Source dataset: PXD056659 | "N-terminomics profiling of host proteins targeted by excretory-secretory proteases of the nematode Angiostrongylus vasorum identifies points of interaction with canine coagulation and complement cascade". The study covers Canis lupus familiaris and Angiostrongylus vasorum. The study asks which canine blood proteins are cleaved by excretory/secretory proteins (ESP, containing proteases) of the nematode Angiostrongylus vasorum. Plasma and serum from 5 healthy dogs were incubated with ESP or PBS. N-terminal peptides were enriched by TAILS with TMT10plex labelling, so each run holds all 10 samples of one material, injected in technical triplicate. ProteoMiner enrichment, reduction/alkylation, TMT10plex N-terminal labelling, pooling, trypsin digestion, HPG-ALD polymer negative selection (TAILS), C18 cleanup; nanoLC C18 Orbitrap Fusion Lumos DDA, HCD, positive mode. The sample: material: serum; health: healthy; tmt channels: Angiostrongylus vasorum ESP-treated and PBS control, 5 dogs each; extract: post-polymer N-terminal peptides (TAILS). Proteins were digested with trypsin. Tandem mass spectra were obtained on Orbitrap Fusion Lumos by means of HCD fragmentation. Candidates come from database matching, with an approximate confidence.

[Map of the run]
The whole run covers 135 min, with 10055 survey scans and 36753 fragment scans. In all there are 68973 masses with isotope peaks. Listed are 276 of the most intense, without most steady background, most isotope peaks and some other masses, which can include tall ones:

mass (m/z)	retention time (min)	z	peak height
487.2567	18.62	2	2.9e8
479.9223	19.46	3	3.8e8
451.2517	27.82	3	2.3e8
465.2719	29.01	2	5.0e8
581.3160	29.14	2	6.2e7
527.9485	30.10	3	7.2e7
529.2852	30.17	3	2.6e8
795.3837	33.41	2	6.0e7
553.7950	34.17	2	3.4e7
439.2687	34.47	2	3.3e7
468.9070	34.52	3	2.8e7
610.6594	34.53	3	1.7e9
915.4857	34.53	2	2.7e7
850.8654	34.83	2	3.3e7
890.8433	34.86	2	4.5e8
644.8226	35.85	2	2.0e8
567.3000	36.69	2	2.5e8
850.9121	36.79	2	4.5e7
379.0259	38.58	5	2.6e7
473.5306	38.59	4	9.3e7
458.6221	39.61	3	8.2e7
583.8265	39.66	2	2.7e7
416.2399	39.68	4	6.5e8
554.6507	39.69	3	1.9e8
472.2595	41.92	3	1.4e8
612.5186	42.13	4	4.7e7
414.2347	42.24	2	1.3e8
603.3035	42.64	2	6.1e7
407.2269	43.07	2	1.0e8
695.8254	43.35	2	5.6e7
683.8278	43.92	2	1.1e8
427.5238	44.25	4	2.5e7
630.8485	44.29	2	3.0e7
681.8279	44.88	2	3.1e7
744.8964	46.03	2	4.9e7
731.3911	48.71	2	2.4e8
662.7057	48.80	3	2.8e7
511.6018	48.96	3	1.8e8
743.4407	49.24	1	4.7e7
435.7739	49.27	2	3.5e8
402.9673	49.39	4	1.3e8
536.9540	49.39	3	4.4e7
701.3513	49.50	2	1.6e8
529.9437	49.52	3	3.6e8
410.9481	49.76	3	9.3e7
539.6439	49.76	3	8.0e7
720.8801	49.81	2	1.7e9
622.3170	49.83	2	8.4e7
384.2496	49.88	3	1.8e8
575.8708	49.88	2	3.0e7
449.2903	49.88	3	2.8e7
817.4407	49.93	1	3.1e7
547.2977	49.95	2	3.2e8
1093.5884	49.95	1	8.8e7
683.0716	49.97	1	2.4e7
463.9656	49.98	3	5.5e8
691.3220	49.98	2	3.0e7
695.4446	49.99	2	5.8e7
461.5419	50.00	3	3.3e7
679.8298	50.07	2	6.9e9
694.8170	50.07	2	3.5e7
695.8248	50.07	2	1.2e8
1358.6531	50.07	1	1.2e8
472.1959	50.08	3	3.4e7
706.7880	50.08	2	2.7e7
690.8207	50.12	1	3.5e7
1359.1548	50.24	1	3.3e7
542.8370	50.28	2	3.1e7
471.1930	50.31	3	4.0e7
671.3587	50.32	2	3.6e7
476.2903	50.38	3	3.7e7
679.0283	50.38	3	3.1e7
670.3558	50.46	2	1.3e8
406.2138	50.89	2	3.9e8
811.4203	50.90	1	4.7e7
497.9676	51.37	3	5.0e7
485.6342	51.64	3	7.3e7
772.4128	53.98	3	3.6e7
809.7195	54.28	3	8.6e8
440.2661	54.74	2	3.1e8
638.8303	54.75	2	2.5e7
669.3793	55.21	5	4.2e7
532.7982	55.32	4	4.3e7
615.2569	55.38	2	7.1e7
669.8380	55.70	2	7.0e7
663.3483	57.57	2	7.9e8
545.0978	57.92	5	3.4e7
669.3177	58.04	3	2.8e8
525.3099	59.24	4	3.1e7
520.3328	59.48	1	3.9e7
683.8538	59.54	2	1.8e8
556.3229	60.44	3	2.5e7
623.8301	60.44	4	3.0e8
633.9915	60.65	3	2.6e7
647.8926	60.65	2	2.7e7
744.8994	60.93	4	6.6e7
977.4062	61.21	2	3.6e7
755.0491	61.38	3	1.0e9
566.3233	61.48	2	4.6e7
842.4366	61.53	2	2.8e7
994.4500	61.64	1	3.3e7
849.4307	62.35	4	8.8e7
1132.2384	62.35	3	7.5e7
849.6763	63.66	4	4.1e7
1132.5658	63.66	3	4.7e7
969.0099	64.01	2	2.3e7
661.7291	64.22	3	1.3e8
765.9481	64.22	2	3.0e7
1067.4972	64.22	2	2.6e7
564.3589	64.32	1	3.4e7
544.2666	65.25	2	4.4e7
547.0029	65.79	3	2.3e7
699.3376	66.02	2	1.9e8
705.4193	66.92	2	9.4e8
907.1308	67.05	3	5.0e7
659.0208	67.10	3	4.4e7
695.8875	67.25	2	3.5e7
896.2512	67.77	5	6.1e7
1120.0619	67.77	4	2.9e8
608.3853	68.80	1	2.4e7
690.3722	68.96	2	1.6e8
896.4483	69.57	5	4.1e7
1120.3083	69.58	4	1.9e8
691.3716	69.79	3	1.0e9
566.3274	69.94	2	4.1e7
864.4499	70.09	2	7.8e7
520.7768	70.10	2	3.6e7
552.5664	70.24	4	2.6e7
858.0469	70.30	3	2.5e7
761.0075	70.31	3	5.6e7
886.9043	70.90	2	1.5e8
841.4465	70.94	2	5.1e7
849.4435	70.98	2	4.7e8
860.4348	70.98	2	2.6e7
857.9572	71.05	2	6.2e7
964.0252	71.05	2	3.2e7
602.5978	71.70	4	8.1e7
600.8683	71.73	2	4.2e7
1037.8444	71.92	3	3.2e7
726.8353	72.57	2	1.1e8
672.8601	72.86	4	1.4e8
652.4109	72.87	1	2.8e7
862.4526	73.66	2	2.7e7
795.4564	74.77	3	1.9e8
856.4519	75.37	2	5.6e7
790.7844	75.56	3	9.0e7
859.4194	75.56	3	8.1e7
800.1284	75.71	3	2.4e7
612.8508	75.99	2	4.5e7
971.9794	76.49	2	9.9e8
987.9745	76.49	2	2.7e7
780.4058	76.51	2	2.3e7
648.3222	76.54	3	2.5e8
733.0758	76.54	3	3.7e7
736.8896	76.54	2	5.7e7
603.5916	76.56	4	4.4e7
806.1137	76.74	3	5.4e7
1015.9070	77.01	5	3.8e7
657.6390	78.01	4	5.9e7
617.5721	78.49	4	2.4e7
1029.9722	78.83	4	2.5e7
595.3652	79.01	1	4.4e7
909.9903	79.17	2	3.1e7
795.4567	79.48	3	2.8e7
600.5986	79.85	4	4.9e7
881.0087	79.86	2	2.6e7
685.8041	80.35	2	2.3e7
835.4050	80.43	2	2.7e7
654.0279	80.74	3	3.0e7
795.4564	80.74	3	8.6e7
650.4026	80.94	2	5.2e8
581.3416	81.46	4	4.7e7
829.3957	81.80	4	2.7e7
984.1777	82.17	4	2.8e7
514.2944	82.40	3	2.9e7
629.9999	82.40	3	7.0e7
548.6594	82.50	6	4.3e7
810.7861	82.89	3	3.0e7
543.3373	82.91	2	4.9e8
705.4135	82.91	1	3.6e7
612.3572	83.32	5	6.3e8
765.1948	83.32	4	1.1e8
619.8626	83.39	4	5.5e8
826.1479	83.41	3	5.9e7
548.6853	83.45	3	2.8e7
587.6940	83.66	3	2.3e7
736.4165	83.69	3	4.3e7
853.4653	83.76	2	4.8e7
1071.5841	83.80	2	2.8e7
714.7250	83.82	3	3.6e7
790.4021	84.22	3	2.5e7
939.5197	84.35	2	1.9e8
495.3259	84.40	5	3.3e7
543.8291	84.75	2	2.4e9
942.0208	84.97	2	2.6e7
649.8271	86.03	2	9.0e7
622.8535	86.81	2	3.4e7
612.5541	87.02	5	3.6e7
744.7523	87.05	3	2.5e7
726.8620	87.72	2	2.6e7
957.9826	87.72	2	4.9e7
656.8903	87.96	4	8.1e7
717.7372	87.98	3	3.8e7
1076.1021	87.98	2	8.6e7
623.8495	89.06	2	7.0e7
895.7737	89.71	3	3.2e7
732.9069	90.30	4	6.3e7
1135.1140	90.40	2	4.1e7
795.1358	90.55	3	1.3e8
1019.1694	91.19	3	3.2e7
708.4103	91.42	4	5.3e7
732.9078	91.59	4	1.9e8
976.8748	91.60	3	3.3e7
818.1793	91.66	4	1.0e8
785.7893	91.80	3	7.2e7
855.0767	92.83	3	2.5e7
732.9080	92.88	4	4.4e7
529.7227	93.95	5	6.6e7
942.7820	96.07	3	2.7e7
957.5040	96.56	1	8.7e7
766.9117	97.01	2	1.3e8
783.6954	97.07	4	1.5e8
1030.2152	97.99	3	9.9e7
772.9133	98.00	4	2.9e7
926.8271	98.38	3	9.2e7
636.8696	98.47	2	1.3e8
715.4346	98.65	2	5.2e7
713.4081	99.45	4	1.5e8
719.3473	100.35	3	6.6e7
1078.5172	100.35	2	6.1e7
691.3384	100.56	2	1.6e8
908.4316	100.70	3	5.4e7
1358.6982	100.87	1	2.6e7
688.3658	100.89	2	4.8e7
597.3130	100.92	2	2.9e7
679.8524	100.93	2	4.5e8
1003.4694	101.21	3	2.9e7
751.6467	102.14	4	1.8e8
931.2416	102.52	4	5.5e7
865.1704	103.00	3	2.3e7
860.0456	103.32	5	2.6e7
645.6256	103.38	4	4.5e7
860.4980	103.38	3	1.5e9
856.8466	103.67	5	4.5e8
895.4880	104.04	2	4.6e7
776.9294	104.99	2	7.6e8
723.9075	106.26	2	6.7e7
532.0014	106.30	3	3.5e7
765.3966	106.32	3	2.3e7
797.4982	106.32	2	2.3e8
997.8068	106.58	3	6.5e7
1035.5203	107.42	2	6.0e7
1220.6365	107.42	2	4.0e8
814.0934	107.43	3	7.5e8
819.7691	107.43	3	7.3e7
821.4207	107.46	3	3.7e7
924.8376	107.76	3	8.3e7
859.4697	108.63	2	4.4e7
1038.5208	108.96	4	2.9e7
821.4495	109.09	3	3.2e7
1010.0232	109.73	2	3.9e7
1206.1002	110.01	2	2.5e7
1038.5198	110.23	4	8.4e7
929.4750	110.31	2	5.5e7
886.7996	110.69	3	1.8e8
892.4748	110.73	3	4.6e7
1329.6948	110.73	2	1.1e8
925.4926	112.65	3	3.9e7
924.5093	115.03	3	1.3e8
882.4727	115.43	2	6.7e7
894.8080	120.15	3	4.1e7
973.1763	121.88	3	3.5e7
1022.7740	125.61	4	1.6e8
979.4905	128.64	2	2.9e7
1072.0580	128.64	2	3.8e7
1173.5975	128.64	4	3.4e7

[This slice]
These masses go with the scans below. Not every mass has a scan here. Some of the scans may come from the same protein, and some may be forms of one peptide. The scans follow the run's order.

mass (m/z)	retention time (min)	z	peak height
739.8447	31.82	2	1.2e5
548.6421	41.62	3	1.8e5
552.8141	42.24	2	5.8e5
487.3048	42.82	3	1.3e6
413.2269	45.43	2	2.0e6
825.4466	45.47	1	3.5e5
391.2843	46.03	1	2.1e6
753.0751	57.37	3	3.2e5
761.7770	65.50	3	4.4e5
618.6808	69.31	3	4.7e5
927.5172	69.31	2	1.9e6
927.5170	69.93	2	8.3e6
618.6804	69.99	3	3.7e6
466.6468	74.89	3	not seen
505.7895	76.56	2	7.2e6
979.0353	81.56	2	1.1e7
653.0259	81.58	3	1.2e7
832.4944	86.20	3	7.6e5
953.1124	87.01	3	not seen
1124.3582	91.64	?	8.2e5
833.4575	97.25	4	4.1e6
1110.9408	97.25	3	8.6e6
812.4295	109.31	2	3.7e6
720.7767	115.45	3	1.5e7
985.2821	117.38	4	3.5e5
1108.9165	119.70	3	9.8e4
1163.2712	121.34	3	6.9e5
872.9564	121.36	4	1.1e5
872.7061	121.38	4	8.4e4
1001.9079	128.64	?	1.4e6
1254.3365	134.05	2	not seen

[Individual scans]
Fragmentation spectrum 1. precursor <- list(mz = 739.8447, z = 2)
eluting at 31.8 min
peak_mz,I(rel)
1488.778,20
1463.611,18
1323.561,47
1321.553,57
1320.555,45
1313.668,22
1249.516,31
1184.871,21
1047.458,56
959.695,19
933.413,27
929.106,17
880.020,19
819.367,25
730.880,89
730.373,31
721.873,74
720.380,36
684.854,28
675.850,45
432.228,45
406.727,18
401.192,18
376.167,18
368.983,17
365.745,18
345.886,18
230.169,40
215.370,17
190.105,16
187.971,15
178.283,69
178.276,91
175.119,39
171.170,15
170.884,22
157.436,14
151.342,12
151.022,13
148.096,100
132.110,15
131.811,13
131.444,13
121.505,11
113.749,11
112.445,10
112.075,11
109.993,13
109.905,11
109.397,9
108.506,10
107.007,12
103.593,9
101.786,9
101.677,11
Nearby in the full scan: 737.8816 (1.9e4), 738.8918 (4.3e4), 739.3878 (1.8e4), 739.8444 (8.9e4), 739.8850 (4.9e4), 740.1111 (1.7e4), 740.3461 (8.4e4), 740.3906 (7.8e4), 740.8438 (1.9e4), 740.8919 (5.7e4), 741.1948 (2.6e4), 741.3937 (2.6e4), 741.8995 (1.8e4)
ID: [+229.1629]-SDNSGENQGWR
Chance of being right: 0.70
Lower-ranked matches: something unlisted (prob. 0.30)
Assignments: 175.119 is y1, 230.169 is tag ion, 401.192 is y3-NH3, 432.228 is b2, 819.367 is b6, 933.413 is b7, 1047.458 is y9

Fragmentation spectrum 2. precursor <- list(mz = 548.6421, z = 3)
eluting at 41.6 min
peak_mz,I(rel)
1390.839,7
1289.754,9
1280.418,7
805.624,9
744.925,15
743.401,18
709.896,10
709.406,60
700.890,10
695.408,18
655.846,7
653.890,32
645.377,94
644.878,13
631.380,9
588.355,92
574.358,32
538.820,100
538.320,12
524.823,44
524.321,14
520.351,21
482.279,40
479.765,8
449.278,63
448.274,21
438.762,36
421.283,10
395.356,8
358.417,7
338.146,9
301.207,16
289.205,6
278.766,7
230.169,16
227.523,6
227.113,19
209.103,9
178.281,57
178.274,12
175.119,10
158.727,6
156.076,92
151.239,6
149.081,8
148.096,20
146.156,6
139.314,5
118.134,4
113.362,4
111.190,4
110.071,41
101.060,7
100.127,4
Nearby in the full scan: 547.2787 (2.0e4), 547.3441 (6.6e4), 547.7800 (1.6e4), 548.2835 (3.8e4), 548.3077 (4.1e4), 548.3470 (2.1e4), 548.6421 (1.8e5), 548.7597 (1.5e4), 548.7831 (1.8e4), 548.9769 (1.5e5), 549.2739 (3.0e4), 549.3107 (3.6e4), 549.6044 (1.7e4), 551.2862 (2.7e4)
ID: [+229.1629]-SSK[+229.1629]DSLVNQAH
Chance of being right: 0.99
Assignments: 110.071 is imm H, 156.076 is y1, 209.103 is y2-H2O, 227.113 is y2, 230.169 is tag ion, 289.205 is a1, 338.146 is y3-NH3, 438.762 is b4(2+), 482.279 is b5(2+), 538.820 is b6(2+), 588.355 is b7(2+), 645.377 is b8(2+), 655.846 is y10-NH3(2+), 700.890 is b9-NH3(2+), 709.406 is b9(2+), 744.925 is b10(2+), 1289.754 is b8

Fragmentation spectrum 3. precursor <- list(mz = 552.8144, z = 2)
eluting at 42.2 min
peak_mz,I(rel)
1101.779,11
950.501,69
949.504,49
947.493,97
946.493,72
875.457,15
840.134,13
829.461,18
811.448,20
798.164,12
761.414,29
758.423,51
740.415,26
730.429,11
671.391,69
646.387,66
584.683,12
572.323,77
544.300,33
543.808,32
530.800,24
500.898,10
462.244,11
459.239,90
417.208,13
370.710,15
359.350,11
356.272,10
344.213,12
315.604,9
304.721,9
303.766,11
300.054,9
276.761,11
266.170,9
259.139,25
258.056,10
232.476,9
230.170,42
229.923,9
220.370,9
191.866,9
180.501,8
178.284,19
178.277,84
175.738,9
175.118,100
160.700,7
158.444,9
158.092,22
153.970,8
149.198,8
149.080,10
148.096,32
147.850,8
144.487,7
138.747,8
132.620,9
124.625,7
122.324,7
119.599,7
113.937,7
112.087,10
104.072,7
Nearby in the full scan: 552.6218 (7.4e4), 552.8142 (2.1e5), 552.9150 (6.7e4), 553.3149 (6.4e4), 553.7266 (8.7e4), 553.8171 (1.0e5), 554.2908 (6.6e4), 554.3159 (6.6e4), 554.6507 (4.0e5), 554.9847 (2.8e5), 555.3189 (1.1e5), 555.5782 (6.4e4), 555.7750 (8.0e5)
ID: [+229.1629]-NDLVSATR
Chance of being right: 0.99
Assignments: 112.087 is imm R-NH3, 158.092 is y1-NH3, 175.118 is y1, 230.170 is tag ion, 259.139 is y2-NH3, 344.213 is b1, 417.208 is y4-NH3, 459.239 is b2, 543.808 is prec-H2O(2+), 544.300 is prec-NH3(2+), 572.323 is b3, 646.387 is y6, 671.391 is b4, 730.429 is a5, 740.415 is b5-H2O, 758.423 is b5, 761.414 is y7, 811.448 is b6-H2O, 829.461 is b6

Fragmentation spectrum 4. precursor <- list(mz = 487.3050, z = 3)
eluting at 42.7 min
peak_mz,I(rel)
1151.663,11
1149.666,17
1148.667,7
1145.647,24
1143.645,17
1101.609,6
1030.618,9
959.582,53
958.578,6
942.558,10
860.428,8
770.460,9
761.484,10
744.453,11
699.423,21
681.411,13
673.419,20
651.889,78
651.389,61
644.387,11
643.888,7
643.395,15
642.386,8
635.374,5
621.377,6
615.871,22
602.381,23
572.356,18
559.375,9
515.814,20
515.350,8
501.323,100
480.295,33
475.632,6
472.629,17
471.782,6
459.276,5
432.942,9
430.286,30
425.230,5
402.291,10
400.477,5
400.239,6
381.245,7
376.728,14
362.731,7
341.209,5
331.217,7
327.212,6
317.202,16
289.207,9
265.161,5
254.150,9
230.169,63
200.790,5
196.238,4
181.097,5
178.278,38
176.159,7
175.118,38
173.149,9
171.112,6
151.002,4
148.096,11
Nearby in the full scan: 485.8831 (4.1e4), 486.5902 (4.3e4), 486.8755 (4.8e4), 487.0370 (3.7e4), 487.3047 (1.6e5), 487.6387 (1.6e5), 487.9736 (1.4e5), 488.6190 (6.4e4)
ID: [+229.1629]-SLAPTAASK[+229.1629]R
Chance of being right: 0.99
Assignments: 175.118 is y1, 230.169 is tag ion, 289.207 is a1, 317.202 is b1, 381.245 is y5(2+), 402.291 is a2, 430.286 is b2, 471.782 is y7-NH3(2+), 480.295 is y7(2+), 501.323 is b3, 515.350 is y2-NH3, 515.814 is y8(2+), 572.356 is y9(2+), 602.381 is y3-NH3, 643.395 is b9(2+), 673.419 is y4-NH3, 681.411 is b5-H2O, 699.423 is b5, 744.453 is y5-NH3, 761.484 is y5, 770.460 is b6, 942.558 is y7-NH3, 959.582 is y7, 1030.618 is y8

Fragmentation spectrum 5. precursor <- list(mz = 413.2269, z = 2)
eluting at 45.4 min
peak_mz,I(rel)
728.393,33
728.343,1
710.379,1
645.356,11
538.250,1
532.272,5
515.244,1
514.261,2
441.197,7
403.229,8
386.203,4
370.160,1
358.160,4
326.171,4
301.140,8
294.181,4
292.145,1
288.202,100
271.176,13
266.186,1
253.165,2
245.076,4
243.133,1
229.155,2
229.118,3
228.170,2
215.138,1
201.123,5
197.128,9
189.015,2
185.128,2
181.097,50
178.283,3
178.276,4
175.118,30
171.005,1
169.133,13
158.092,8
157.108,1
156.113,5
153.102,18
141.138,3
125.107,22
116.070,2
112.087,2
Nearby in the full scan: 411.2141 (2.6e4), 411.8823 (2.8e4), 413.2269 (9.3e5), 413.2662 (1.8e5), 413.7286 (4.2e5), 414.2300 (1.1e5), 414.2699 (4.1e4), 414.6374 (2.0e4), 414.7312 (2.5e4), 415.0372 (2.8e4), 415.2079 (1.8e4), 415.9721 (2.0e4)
ID: EDPVPLR
Chance of being right: 0.90
Assignments: 112.087 is imm R-NH3, 157.108 is y1-H2O, 158.092 is y1-NH3, 169.133 is internal PV-CO, 175.118 is y1, 197.128 is internal PV, 245.076 is b2, 271.176 is y2-NH3, 288.202 is y2, 294.181 is internal PVP, 441.197 is b4, 538.250 is b5

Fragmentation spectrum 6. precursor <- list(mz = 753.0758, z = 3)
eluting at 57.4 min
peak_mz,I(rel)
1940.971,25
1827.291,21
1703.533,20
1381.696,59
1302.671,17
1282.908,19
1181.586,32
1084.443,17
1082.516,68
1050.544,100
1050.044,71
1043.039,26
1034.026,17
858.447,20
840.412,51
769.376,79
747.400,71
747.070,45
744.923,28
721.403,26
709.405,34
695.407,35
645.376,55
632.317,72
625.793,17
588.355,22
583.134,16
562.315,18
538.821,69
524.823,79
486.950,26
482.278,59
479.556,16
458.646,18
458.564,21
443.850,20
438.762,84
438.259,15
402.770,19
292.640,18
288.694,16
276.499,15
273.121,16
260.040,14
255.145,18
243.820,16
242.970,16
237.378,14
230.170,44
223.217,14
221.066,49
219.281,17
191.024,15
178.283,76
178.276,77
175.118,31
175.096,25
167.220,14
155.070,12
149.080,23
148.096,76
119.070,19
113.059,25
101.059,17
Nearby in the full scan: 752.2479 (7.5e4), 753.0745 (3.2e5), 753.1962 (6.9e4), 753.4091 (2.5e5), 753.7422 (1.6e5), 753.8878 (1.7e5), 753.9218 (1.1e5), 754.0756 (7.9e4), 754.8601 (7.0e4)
Against scan 2, the neutral mass is about 613.30 Da heavier. Recurring here: that scan's b4(2+), b5(2+), b6(2+), b7(2+), b8(2+), b9(2+) and b10(2+). Moved by the same mass: that scan's y1 to 769.376 (y6 here), y2 to 840.412 (y7 here).
ID: [+229.1629]-SSK[+229.1629]DSLVNQAHSLC[+57.0215]PR
Chance of being right: 0.99
Assignments: 175.118 is y1, 230.170 is tag ion, 255.145 is y2-NH3, 438.762 is b4(2+), 482.278 is b5(2+), 538.821 is b6(2+), 588.355 is b7(2+), 632.317 is y5, 645.376 is b8(2+), 709.405 is b9(2+), 744.923 is b10(2+), 747.070 is prec-H2O(3+), 747.400 is prec-NH3(3+), 769.376 is y6, 840.412 is y7, 1082.516 is y9, 1181.586 is y10, 1381.696 is y12

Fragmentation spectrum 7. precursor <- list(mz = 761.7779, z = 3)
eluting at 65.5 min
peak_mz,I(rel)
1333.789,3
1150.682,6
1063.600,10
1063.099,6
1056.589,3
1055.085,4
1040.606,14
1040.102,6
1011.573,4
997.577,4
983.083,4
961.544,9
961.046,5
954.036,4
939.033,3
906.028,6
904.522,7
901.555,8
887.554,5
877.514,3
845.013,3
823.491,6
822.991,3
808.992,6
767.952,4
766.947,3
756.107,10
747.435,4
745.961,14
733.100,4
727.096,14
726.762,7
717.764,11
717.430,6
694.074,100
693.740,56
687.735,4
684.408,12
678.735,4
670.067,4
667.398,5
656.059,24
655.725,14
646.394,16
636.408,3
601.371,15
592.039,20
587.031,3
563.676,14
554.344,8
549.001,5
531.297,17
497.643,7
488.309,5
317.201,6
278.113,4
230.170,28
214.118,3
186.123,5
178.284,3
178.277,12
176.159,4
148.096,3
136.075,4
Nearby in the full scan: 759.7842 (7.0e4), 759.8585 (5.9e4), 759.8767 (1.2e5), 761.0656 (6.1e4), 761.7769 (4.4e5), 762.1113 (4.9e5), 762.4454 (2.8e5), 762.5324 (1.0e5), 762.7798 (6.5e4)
ID: [+229.1629]-SVDK[+229.1629]STGK[+229.1629]PTLYNVS
Chance of being right: 0.90
Assignments: 136.075 is imm Y, 230.170 is tag ion, 317.201 is b1, 531.297 is b3, 745.961 is b8(2+), 756.107 is prec-NH3(3+), 845.013 is b10(2+), 901.555 is b11(2+), 983.083 is b12(2+), 1040.102 is b13(2+), 1040.606 is b13(2+) isotope, 1150.682 is y8

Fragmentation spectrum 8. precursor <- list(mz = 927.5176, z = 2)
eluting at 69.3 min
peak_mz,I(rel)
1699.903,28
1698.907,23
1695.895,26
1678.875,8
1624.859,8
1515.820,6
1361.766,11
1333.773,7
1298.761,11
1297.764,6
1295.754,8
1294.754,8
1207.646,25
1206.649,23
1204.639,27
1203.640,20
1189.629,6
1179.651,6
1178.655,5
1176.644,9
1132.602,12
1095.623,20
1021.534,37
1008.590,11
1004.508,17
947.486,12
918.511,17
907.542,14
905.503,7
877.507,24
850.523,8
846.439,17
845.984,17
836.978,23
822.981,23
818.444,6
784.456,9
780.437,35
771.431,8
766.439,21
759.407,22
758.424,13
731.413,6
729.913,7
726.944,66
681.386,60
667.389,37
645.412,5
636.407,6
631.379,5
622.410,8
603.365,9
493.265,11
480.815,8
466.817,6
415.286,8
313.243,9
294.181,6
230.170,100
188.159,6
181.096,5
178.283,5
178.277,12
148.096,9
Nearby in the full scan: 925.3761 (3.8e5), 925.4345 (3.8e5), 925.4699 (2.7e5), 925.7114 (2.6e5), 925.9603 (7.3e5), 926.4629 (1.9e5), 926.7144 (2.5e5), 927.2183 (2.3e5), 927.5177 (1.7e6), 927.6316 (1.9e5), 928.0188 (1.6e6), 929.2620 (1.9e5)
ID: [+229.1629]-SVDK[+100.0160]STGK[+229.1629]PTLY
Chance of being right: 0.90
Assignments: 230.170 is tag ion, 493.265 is y4, 603.365 is internal STGK[+229.1629], 681.386 is b8(2+), 729.913 is b9(2+), 731.413 is a4, 759.407 is b4, 771.431 is b10-H2O(2+), 780.437 is b10(2+), 818.444 is a5, 836.978 is b11(2+), 846.439 is b5, 850.523 is y5, 907.542 is y6, 918.511 is prec-H2O(2+), 947.486 is b6, 1004.508 is b7, 1008.590 is y7, 1095.623 is y8, 1333.773 is a8, 1361.766 is b8

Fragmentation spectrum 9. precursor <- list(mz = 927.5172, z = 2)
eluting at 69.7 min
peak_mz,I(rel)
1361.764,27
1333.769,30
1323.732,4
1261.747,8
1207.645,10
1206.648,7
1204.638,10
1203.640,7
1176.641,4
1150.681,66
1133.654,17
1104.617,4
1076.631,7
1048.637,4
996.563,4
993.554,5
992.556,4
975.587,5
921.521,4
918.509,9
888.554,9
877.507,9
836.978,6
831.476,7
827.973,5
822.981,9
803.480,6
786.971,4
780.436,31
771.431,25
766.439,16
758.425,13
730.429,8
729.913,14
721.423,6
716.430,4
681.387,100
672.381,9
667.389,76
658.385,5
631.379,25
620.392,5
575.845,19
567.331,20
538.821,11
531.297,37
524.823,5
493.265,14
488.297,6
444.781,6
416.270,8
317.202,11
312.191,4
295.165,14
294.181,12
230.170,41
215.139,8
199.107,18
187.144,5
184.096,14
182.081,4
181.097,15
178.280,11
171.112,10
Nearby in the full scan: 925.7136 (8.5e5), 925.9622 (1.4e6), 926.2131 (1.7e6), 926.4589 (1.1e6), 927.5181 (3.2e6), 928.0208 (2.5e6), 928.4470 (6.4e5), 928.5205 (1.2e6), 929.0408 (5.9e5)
Same precursor as scan 8 and at about the same time. A modification may sit on another residue here, which would move the fragments between the two sites. The peaks in common include scan 8's b8, b8(2+), b9(2+), b10(2+), b11(2+) and y4.
ID: [+229.1629]-SVDK[+229.1629]STGK[+100.0160]PTLY
Chance of being right: 0.90
Assignments: 171.112 is internal PT-CO, 181.097 is internal PT-H2O, 182.081 is y1, 187.144 is internal TL-CO, 199.107 is internal PT, 215.139 is internal TL, 230.170 is tag ion, 294.181 is internal PTL-H2O, 295.165 is y2, 312.191 is internal PTL, 317.202 is b1, 416.270 is b2, 493.265 is y4, 531.297 is b3, 538.821 is b6(2+), 567.331 is b7(2+), 672.381 is b8-H2O(2+), 681.387 is b8(2+), 729.913 is b9(2+), 771.431 is b10-H2O(2+), 780.436 is b10(2+), 827.973 is b11-H2O(2+), 836.978 is b11(2+), 888.554 is b4, 918.509 is prec-H2O(2+), 975.587 is b5, 1048.637 is a6, 1076.631 is b6, 1133.654 is b7, 1323.732 is y9, 1333.769 is a8, 1361.764 is b8

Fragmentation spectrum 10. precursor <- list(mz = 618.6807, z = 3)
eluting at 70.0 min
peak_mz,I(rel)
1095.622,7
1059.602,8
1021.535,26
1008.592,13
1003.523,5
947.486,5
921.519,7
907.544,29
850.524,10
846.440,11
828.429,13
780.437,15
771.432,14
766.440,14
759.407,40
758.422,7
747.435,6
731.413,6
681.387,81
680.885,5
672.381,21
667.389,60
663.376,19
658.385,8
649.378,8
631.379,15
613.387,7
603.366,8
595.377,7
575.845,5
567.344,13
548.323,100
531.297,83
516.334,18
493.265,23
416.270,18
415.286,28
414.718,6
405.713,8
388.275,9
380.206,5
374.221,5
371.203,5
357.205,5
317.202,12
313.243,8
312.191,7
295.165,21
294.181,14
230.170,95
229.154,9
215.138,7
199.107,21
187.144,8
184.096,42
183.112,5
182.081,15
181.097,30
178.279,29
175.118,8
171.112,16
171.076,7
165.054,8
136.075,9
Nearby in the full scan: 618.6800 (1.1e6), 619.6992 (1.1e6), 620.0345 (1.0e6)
The same neutral mass as scan 8, in a different charge state. The peaks in common include scan 8's b6, b8(2+), b10(2+), y4, y5, y6, y7 and y8.
ID: [+229.1629]-SVDK[+100.0160]STGK[+229.1629]PTLY
Chance of being right: 0.90
Assignments: 136.075 is imm Y, 171.112 is internal PT-CO, 181.097 is internal PT-H2O, 182.081 is y1, 187.144 is internal TL-CO, 199.107 is internal PT, 215.138 is internal TL, 230.170 is tag ion, 294.181 is internal PTL-H2O, 295.165 is y2, 312.191 is internal PTL, 317.202 is b1, 371.203 is b4-H2O(2+), 380.206 is b4(2+), 388.275 is a2, 414.718 is b5-H2O(2+), 415.286 is internal GK[+229.1629], 416.270 is b2, 493.265 is y4, 516.334 is internal TGK[+229.1629], 531.297 is b3, 603.366 is internal STGK[+229.1629], 613.387 is internal TGK[+229.1629]P, 672.381 is b8-H2O(2+), 681.387 is b8(2+), 731.413 is a4, 759.407 is b4, 771.432 is b10-H2O(2+), 780.437 is b10(2+), 828.429 is b5-H2O, 846.440 is b5, 850.524 is y5, 907.544 is y6, 947.486 is b6, 1008.592 is y7, 1095.622 is y8

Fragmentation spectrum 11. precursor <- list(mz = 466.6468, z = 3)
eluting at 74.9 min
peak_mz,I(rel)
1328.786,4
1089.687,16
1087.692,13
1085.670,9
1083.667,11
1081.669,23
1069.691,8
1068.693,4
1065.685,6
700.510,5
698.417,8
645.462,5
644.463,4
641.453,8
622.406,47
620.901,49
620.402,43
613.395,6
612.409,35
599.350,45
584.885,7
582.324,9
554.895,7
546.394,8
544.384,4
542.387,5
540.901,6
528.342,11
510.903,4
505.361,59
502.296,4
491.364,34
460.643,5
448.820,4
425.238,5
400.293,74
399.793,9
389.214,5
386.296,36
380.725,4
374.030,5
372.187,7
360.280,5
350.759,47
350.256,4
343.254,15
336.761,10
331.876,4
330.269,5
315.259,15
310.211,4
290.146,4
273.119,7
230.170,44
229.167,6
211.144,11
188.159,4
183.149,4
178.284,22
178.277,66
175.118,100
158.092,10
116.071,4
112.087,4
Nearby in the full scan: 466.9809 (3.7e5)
ID: [+229.1629]-LK[+229.1629]VPLVDR
Chance of being right: 0.99
Assignments: 112.087 is imm R-NH3, 158.092 is y1-NH3, 175.118 is y1, 183.149 is internal PL-CO, 211.144 is internal PL, 230.170 is tag ion, 273.119 is y2-NH3, 290.146 is y2, 310.211 is internal VPL, 315.259 is a1, 343.254 is b1, 350.759 is b2(2+), 372.187 is y3-NH3, 389.214 is y3, 400.293 is b3(2+), 425.238 is internal PLVD, 448.820 is b4(2+), 460.643 is prec-H2O(3+), 502.296 is y4, 505.361 is b5(2+), 528.342 is y7(2+), 554.895 is b6(2+), 582.324 is y5-NH3, 599.350 is y5, 612.409 is b7(2+), 698.417 is y6, 700.510 is b2

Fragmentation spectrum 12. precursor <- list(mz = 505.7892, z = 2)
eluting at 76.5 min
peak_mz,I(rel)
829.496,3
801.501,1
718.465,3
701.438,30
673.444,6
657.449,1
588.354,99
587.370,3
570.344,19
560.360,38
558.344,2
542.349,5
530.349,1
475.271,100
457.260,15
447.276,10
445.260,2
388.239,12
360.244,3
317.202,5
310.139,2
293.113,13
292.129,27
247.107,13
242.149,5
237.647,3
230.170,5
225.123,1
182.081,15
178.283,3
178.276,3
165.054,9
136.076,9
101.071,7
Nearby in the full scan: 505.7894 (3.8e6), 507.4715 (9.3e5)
ID: [+229.1629]-SASILQY
Chance of being right: 0.99
Assignments: 101.071 is imm Q, 136.076 is imm Y, 182.081 is y1, 230.170 is tag ion, 242.149 is internal LQ, 292.129 is y2-H2O, 293.113 is y2-NH3, 310.139 is y2, 317.202 is b1, 360.244 is a2, 388.239 is b2, 447.276 is a3, 457.260 is b3-H2O, 475.271 is b3, 560.360 is a4, 570.344 is b4-H2O, 588.354 is b4, 673.444 is a5, 701.438 is b5, 801.501 is a6, 829.496 is b6

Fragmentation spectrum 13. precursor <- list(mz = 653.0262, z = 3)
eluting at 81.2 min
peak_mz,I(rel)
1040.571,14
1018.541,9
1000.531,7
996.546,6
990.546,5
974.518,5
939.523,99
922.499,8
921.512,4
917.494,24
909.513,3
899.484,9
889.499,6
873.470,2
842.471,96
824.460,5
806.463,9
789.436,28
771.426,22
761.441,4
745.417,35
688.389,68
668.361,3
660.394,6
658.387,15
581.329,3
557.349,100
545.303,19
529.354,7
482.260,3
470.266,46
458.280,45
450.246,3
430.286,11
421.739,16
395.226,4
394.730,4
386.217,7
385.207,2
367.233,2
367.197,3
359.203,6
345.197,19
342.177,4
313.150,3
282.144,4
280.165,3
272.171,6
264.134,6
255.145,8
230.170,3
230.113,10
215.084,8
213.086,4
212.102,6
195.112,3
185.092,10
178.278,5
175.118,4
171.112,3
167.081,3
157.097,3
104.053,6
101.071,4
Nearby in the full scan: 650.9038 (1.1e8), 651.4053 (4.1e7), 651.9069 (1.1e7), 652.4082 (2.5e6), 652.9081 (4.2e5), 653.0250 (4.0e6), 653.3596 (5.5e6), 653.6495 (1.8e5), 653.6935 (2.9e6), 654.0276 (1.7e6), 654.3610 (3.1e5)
ID: [+229.1629]-DIVMTQTPPSLSVSPR
Chance of being right: 0.99
Assignments: 101.071 is imm Q, 104.053 is imm M, 157.097 is internal PS-CO, 167.081 is internal PS-H2O, 175.118 is y1, 185.092 is internal PS, 195.112 is internal PP, 212.102 is internal TQ-H2O, 230.113 is internal TQ, 230.170 is tag ion, 255.145 is y2-NH3, 264.134 is internal PPS-H2O, 272.171 is y2, 282.144 is internal PPS, 342.177 is y3-NH3, 345.197 is b1, 359.203 is y3, 385.207 is internal PSLS, 395.226 is internal PPSL, 421.739 is y8(2+), 430.286 is a2, 458.280 is b2, 470.266 is y9(2+), 482.260 is internal PPSLS, 529.354 is a3, 545.303 is y5, 557.349 is b3, 581.329 is internal PPSLSV, 658.387 is y6, 660.394 is a4, 688.389 is b4, 745.417 is y7, 761.441 is a5, 771.426 is b5-H2O, 789.436 is b5, 824.460 is y8-H2O, 842.471 is y8, 889.499 is a6, 899.484 is b6-H2O, 917.494 is b6, 921.512 is y9-H2O, 922.499 is y9-NH3, 939.523 is y9, 990.546 is a7, 1000.531 is b7-H2O, 1018.541 is b7, 1040.571 is y10

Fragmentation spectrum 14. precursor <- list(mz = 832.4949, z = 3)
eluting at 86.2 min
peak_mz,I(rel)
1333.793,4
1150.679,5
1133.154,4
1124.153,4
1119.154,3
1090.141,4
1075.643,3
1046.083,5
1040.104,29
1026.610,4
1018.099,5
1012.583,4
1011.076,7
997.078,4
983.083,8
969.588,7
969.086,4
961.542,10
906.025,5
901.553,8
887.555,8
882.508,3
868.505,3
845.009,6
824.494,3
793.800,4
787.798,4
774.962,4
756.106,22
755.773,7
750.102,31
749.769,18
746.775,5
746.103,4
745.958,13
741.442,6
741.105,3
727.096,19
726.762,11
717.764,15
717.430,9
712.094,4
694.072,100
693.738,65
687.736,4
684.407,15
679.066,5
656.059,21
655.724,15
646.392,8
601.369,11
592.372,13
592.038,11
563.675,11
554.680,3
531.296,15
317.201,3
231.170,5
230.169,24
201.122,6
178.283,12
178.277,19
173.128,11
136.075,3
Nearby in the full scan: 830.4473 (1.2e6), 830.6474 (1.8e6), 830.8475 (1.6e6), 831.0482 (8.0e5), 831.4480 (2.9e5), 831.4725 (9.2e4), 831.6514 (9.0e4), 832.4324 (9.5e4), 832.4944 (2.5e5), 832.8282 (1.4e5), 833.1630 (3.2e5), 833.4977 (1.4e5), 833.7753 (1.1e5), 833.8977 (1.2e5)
Relative to scan 7, the neutral mass is about 212.15 Da heavier. The peaks in common include that scan's b1, b3, b8(2+), b10(2+), b11(2+), b12(2+) and b13(2+).
ID: [+229.1629]-SVDK[+229.1629]STGK[+229.1629]PTLYNVSLV
Chance of being right: 0.90
Assignments: 136.075 is imm Y, 230.169 is tag ion, 231.170 is y2, 317.201 is b1, 531.296 is b3, 694.072 is y15(3+), 727.096 is y16(3+), 745.958 is b8(2+), 845.009 is b10(2+), 901.553 is b11(2+), 983.083 is b12(2+), 1040.104 is b13(2+), 1090.141 is y16(2+), 1124.153 is b15-H2O(2+), 1133.154 is b15(2+)

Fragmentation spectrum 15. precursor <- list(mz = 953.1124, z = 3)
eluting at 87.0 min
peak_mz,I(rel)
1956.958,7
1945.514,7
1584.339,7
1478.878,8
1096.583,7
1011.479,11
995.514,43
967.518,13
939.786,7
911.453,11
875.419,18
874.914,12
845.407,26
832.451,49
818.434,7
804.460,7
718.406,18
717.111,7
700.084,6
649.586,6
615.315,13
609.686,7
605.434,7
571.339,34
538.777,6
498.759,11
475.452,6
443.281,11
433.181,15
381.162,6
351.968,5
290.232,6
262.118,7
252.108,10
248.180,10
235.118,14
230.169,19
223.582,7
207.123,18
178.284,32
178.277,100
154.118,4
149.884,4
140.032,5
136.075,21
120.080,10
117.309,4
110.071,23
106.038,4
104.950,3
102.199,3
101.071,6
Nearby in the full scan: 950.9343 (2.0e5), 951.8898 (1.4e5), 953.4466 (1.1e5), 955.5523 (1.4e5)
ID: [+229.1629]-NVQFNYPHMSVSDVTQNSFHNY
Chance of being right: 0.90
Assignments: 101.071 is imm Q, 110.071 is imm H, 120.080 is imm F, 136.075 is imm Y, 230.169 is tag ion, 433.181 is y3, 443.281 is b2, 571.339 is b3, 615.315 is b8(2+), 718.406 is b4, 804.460 is a5, 832.451 is b5, 874.914 is b13(2+), 875.419 is b13(2+) isotope, 967.518 is a6, 995.514 is b6

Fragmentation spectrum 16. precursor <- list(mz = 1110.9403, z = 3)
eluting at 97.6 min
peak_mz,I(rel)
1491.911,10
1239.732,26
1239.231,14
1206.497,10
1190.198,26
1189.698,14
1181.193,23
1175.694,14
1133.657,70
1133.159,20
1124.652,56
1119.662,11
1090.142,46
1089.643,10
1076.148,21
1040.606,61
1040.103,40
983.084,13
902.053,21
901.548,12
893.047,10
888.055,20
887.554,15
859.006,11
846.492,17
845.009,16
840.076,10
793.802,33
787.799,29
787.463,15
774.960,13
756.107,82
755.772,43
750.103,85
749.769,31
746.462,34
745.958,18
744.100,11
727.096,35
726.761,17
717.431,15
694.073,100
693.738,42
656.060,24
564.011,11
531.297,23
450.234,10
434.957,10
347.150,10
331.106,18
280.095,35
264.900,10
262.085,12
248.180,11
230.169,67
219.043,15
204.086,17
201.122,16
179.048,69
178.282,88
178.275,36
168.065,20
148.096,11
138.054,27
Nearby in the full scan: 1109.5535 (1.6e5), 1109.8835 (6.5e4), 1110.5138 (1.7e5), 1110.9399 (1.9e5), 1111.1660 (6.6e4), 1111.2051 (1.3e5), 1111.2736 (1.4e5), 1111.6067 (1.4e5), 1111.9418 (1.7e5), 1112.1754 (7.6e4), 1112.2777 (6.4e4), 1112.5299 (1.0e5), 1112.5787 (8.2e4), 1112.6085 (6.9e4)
Relative to scan 14, the neutral mass is about 835.34 Da heavier. Recurring here: scan 14's b3, b8(2+), b10(2+), b11(2+), b12(2+), b13(2+) and b15(2+).
ID: [+229.1629]-SVDK[+229.1629]STGK[+229.1629]PTLYNVSLVLSDTASTC[+57.0215]
Chance of being right: 0.99
Assignments: 179.048 is y1, 230.169 is tag ion, 262.085 is y2-H2O, 280.095 is y2, 531.297 is b3, 745.958 is b8(2+), 845.009 is b10(2+), 893.047 is b11-NH3(2+), 901.548 is b11(2+), 902.053 is b11(2+) isotope, 983.084 is b12(2+), 1040.103 is b13(2+), 1040.606 is b13(2+) isotope, 1089.643 is b14(2+), 1124.652 is b15-NH3(2+), 1133.159 is b15(2+), 1133.657 is b7, 1181.193 is b16-NH3(2+), 1189.698 is b16(2+), 1190.198 is b16(2+) isotope, 1239.231 is b17(2+), 1239.732 is b17(2+) isotope

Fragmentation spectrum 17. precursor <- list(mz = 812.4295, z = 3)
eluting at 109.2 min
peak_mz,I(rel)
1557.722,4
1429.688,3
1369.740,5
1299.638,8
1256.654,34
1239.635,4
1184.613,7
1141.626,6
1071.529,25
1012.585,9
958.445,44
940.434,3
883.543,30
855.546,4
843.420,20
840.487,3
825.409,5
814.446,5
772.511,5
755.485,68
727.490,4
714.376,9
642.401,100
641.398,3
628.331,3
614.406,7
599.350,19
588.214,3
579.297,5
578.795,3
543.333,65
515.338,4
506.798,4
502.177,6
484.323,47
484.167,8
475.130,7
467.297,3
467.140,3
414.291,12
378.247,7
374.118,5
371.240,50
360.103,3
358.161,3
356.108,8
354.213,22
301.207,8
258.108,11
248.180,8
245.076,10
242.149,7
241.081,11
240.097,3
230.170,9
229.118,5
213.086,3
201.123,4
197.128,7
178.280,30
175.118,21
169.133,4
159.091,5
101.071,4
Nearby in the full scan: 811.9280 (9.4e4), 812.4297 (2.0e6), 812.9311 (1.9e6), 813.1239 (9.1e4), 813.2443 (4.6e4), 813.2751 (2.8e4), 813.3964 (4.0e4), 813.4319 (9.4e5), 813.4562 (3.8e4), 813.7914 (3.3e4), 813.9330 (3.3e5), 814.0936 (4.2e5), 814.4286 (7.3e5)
ID: no reliable match

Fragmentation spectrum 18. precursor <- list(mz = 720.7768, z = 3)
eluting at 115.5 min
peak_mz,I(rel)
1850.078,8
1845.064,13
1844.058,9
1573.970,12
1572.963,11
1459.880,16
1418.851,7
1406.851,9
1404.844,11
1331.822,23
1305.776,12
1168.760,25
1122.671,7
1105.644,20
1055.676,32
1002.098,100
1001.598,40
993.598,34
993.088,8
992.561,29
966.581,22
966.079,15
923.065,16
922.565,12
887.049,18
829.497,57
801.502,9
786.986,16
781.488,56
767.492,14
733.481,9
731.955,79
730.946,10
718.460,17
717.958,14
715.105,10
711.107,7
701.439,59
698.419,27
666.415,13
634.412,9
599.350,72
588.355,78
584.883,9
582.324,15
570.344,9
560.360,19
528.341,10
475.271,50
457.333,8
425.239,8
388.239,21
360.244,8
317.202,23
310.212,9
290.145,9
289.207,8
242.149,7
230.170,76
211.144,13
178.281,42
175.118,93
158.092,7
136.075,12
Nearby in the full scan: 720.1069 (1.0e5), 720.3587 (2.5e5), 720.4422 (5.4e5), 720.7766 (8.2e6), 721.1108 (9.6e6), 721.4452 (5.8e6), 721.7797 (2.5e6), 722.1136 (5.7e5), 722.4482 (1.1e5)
Compared with scan 11, this peptide measures about 762.39 Da heavier. Recurring here: scan 11's y1, y2, y5, y6 and y7(2+). Moved by the same mass, divided by the ion's charge: scan 11's b1 to 1105.644 (b8 here), b2(2+) to 731.955 (b9(2+) here), b3(2+) to 781.488 (b10(2+) here), b7(2+) to 993.598 (b14(2+) here).
ID: [+229.1629]-SASILQYLK[+229.1629]VPLVDR
Chance of being right: 0.99
Assignments: 136.075 is imm Y, 158.092 is y1-NH3, 175.118 is y1, 211.144 is internal PL, 230.170 is tag ion, 242.149 is internal LQ, 289.207 is a1, 290.145 is y2, 310.212 is internal VPL, 317.202 is b1, 360.244 is a2, 388.239 is b2, 425.239 is internal PLVD, 457.333 is internal K[+229.1629]V, 475.271 is b3, 528.341 is y7(2+), 560.360 is a4, 570.344 is b4-H2O, 582.324 is y5-NH3, 584.883 is y8(2+), 588.355 is b4, 599.350 is y5, 634.412 is internal YLK[+229.1629], 666.415 is y9(2+), 698.419 is y6, 701.439 is b5, 715.105 is prec-NH3(3+), 731.955 is b9(2+), 733.481 is internal YLK[+229.1629]V, 781.488 is b10(2+), 786.986 is y11(2+), 801.502 is a6, 829.497 is b6, 887.049 is y13(2+), 922.565 is y14(2+), 923.065 is y14(2+) isotope, 992.561 is b7, 993.598 is b14(2+), 1055.676 is y7, 1105.644 is b8, 1168.760 is y8, 1331.822 is y9, 1459.880 is y10, 1572.963 is y11, 1573.970 is y11 isotope

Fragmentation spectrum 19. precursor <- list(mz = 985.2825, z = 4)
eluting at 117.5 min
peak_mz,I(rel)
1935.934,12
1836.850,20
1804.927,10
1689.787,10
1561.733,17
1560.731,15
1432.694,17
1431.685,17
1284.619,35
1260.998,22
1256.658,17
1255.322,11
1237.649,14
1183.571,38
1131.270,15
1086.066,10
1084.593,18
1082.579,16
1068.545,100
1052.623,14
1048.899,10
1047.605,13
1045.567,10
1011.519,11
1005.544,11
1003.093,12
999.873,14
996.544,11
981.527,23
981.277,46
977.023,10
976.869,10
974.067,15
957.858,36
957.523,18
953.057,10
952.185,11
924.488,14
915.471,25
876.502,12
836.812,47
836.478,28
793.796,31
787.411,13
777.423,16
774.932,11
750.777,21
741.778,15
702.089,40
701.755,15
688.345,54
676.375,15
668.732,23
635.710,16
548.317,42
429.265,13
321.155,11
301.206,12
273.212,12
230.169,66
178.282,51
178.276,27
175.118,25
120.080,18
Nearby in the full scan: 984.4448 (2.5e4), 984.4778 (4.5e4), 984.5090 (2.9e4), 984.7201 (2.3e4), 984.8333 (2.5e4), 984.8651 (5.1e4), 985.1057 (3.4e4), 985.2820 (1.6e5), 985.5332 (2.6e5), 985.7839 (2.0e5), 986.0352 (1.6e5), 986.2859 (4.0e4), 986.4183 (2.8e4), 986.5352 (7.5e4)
ID: [+229.1629]-AQSGDVQQFK[+229.1629]K[+229.1629]VVFQEFTDGSFTQPLYR
Chance of being right: 0.99
Assignments: 120.080 is imm F, 175.118 is y1, 230.169 is tag ion, 273.212 is a1, 301.206 is b1, 321.155 is y2-NH3, 429.265 is b2, 548.317 is y4, 635.710 is b11(3+), 668.732 is b12(3+), 676.375 is y5, 688.345 is b5, 701.755 is b13(3+), 750.777 is b14(3+), 777.423 is y6, 787.411 is b6, 836.478 is b16(3+), 836.812 is b16(3+) isotope, 915.471 is b7, 924.488 is y7, 953.057 is b11(2+), 957.523 is b19(3+), 957.858 is b19(3+) isotope, 1005.544 is b21(3+), 1011.519 is y8, 1068.545 is y9, 1183.571 is y10, 1255.322 is b27(3+), 1284.619 is y11, 1431.685 is y12, 1432.694 is y12 isotope, 1560.731 is y13, 1561.733 is y13 isotope

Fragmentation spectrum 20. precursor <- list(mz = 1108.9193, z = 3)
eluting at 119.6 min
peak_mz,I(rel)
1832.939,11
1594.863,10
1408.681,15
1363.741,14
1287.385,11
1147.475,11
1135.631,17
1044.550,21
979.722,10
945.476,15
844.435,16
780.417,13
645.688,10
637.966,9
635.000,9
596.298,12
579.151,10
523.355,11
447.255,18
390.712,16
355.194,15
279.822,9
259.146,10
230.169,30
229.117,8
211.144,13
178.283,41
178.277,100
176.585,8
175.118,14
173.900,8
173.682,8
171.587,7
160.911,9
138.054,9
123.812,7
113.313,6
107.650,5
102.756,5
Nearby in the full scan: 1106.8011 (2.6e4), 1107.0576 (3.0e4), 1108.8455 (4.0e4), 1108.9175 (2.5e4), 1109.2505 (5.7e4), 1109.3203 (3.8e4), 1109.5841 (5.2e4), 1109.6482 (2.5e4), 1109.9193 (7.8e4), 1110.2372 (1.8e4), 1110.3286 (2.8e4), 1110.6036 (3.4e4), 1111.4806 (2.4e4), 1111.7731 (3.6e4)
ID: [+229.1629]-NHDIALLELDEPLTLNSYVTPIC[+57.0215]IADR
Chance of being right: 0.90
Assignments: 175.118 is y1, 230.169 is tag ion, 355.194 is b4(2+), 390.712 is b5(2+), 447.255 is b6(2+), 596.298 is b3, 780.417 is b5, 844.435 is y7, 945.476 is y8, 1044.550 is y9, 1135.631 is b8, 1363.741 is b10, 1408.681 is y12, 1832.939 is y16

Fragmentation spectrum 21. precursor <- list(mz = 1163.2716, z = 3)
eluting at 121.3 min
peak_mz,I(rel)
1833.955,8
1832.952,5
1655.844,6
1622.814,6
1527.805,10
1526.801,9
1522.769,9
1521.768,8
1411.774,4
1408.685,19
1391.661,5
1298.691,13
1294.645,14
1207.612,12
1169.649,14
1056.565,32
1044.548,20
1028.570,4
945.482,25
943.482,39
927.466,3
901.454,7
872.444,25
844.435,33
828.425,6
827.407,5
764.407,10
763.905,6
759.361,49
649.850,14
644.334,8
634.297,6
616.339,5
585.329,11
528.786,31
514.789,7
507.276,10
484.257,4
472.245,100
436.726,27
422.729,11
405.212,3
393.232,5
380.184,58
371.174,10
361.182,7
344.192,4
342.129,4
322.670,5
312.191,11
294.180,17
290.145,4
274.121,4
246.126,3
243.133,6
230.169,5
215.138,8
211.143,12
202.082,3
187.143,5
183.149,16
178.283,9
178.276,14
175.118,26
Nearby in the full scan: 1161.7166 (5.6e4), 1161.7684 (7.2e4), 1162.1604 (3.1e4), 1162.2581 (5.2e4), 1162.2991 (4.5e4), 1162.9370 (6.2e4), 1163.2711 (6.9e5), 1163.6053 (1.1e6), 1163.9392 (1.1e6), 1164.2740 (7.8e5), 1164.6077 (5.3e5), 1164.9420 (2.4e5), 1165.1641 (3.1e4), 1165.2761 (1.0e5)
Against scan 20, the neutral mass is about 163.06 Da heavier. Recurring here: that scan's y1, y7, y8, y9, y12 and y16. Moved by the same mass, divided by the ion's charge: scan 20's b3 to 759.361 (b4 here), b4(2+) to 436.726 (b5(2+) here), b5 to 943.482 (b6 here), b5(2+) to 472.245 (b6(2+) here), b6(2+) to 528.786 (b7(2+) here).
ID: [+229.1629]-YNHDIALLELDEPLTLNSYVTPIC[+57.0215]IADR
Chance of being right: 0.99
Assignments: 175.118 is y1, 183.149 is internal PL-CO, 187.143 is internal LT-CO, 202.082 is internal NS, 211.143 is internal PL, 215.138 is internal LT, 230.169 is tag ion, 243.133 is internal LE, 246.126 is internal IC[+57.0215]-CO, 274.121 is internal IC[+57.0215], 290.145 is y2, 294.180 is internal PLT-H2O, 312.191 is internal PLT, 322.670 is b3(2+), 342.129 is internal DEP, 361.182 is y3, 371.174 is internal PIC[+57.0215], 380.184 is b4(2+), 393.232 is b1, 436.726 is b5(2+), 472.245 is b6(2+), 484.257 is internal PIC[+57.0215]I, 507.276 is b2, 528.786 is b7(2+), 585.329 is b8(2+), 616.339 is a3, 634.297 is y5, 644.334 is b3, 649.850 is b9(2+), 759.361 is b4, 763.905 is b11(2+), 764.407 is b11(2+) isotope, 827.407 is y7-NH3, 828.425 is b12(2+), 844.435 is y7, 872.444 is b5, 927.466 is y8-H2O, 943.482 is b6, 945.482 is y8, 1028.570 is a7, 1044.548 is y9, 1056.565 is b7, 1169.649 is b8, 1207.612 is y10, 1294.645 is y11, 1298.691 is b9, 1391.661 is y12-NH3, 1408.685 is y12, 1411.774 is b10, 1521.768 is y13, 1522.769 is y13 isotope, 1526.801 is b11, 1527.805 is b11 isotope, 1622.814 is y14, 1655.844 is b12, 1832.952 is y16, 1833.955 is y16 isotope

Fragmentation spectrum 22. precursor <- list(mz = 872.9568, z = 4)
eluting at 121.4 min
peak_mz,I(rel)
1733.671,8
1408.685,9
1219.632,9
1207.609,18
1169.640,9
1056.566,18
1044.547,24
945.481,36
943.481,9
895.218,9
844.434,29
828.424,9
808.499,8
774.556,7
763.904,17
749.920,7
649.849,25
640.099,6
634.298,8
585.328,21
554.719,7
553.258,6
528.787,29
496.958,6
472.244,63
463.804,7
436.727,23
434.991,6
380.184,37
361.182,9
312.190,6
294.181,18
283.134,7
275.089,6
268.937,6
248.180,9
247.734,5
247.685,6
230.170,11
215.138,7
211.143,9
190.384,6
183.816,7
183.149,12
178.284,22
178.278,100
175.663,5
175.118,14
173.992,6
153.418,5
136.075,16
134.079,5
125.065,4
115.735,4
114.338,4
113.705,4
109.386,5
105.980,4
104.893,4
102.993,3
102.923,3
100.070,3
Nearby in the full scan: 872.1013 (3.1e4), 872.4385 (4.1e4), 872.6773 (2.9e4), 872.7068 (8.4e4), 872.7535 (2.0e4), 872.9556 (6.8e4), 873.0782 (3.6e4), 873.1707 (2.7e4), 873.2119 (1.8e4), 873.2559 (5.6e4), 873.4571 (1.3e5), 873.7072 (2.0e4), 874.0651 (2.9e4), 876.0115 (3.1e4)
ID: [+229.1629]-YNHDIALLELDEPLTLNSYVTPIC[+57.0215]IADR isolated at M+1
Chance of being right: 0.99
Assignments: 136.075 is imm Y, 175.118 is y1, 183.149 is internal PL-CO, 211.143 is internal PL, 215.138 is internal LT, 230.170 is tag ion, 294.181 is internal PLT-H2O, 312.190 is internal PLT, 361.182 is y3, 380.184 is b4(2+), 436.727 is b5(2+), 472.244 is b6(2+), 528.787 is b7(2+), 585.328 is b8(2+), 634.298 is y5, 649.849 is b9(2+), 763.904 is b11(2+), 828.424 is b12(2+), 844.434 is y7, 943.481 is b6, 945.481 is y8, 1044.547 is y9, 1056.566 is b7, 1169.640 is b8, 1207.609 is y10, 1408.685 is y12

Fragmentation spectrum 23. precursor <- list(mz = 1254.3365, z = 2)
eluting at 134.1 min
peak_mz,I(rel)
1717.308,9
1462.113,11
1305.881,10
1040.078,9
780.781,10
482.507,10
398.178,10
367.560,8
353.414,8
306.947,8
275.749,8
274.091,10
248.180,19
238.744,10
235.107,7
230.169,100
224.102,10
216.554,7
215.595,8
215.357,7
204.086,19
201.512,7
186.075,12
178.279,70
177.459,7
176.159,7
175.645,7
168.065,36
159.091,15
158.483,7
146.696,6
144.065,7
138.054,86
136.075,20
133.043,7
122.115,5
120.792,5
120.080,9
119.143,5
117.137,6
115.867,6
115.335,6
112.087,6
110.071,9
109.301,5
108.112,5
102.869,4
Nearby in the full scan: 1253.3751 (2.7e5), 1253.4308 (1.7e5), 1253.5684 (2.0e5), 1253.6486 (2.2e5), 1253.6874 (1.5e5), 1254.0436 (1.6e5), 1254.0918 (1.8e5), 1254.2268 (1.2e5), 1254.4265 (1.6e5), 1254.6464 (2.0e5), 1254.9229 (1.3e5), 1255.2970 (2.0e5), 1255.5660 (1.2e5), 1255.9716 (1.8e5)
ID: unknown

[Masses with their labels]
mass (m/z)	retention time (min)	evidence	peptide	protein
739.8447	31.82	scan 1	[+229.1629]-SDNSGENQGWR (uncertain)	MASP1, if the peptide is right
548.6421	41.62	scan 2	[+229.1629]-SSK[+229.1629]DSLVNQAH	APOC4
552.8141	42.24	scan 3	[+229.1629]-NDLVSATR	ITIH2
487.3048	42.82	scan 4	[+229.1629]-SLAPTAASK[+229.1629]R	ITIH2
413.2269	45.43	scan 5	EDPVPLR	F8
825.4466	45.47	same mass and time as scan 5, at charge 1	EDPVPLR	F8
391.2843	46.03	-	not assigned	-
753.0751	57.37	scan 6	[+229.1629]-SSK[+229.1629]DSLVNQAHSLC[+57.0215]PR	APOC4
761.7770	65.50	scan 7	[+229.1629]-SVDK[+229.1629]STGK[+229.1629]PTLYNVS	Ig-like domain-containing protein (A0A8P0TLC0)
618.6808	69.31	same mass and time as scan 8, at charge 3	[+229.1629]-SVDK[+100.0160]STGK[+229.1629]PTLY	Ig-like domain-containing protein (A0A8P0TLC0)
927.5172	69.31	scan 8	[+229.1629]-SVDK[+100.0160]STGK[+229.1629]PTLY	Ig-like domain-containing protein (A0A8P0TLC0)
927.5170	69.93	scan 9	[+229.1629]-SVDK[+229.1629]STGK[+100.0160]PTLY	Ig-like domain-containing protein (A0A8P0TLC0)
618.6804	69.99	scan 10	[+229.1629]-SVDK[+100.0160]STGK[+229.1629]PTLY	Ig-like domain-containing protein (A0A8P0TLC0)
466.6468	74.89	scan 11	[+229.1629]-LK[+229.1629]VPLVDR	F9
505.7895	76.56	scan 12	[+229.1629]-SASILQY	F9
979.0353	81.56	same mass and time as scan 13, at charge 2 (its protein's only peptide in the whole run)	[+229.1629]-DIVMTQTPPSLSVSPR	Ig-like domain-containing protein (A0A8C0MNX0) (rests on one peptide)
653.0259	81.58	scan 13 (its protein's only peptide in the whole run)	[+229.1629]-DIVMTQTPPSLSVSPR	Ig-like domain-containing protein (A0A8C0MNX0) (rests on one peptide)
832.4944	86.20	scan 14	[+229.1629]-SVDK[+229.1629]STGK[+229.1629]PTLYNVSLV	Ig-like domain-containing protein (A0A8P0TLC0)
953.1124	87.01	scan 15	[+229.1629]-NVQFNYPHMSVSDVTQNSFHNY	ITIH2
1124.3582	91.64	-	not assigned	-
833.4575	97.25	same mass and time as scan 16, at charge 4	[+229.1629]-SVDK[+229.1629]STGK[+229.1629]PTLYNVSLVLSDTASTC[+57.0215]	Ig-like domain-containing protein (A0A8P0TLC0)
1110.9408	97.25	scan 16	[+229.1629]-SVDK[+229.1629]STGK[+229.1629]PTLYNVSLVLSDTASTC[+57.0215]	Ig-like domain-containing protein (A0A8P0TLC0)
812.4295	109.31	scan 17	not assigned	-
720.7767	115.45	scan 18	[+229.1629]-SASILQYLK[+229.1629]VPLVDR	F9
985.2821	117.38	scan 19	[+229.1629]-AQSGDVQQFK[+229.1629]K[+229.1629]VVFQEFTDGSFTQPLYR	F8
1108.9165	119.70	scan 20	[+229.1629]-NHDIALLELDEPLTLNSYVTPIC[+57.0215]IADR	F9
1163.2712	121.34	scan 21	[+229.1629]-YNHDIALLELDEPLTLNSYVTPIC[+57.0215]IADR	F9
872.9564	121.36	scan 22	[+229.1629]-YNHDIALLELDEPLTLNSYVTPIC[+57.0215]IADR isolated at M+1	F9
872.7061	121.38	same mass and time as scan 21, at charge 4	[+229.1629]-YNHDIALLELDEPLTLNSYVTPIC[+57.0215]IADR	F9
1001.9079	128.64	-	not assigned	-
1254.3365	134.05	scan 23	not assigned	-

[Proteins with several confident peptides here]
- Scans 2 and 6: 2 peptides of Apolipoprotein C-IV (APOC4, A0A8C0M367, Canis lupus). These scans cover residues 99-114 of its 122 residues.
- Scans 3, 4 and 15: 3 peptides of Inter-alpha-trypsin inhibitor heavy chain 2 (ITIH2, A0A8C0LRI0, Canis lupus). These scans cover residues 360-367, 500-521 and 597-606 of its 946 residues.
- Scans 5 and 19: 2 peptides of Coagulation factor VIII (F8, O18806, Canis lupus). These scans cover residues 1096-1102 and 1733-1760 of its 2343 residues.
- Scans 7, 8, 9, 10, 14 and 16: 4 peptides of Ig-like domain-containing protein (A0A8P0TLC0, Canis lupus). These scans cover residues 101-125 of its 126 residues.
- Scans 11, 12, 18, 20, 21 and 22: 5 peptides of Coagulation factor IX (F9, P19540, Canis lupus). These scans cover residues 303-330 and 356-370 of its 452 residues.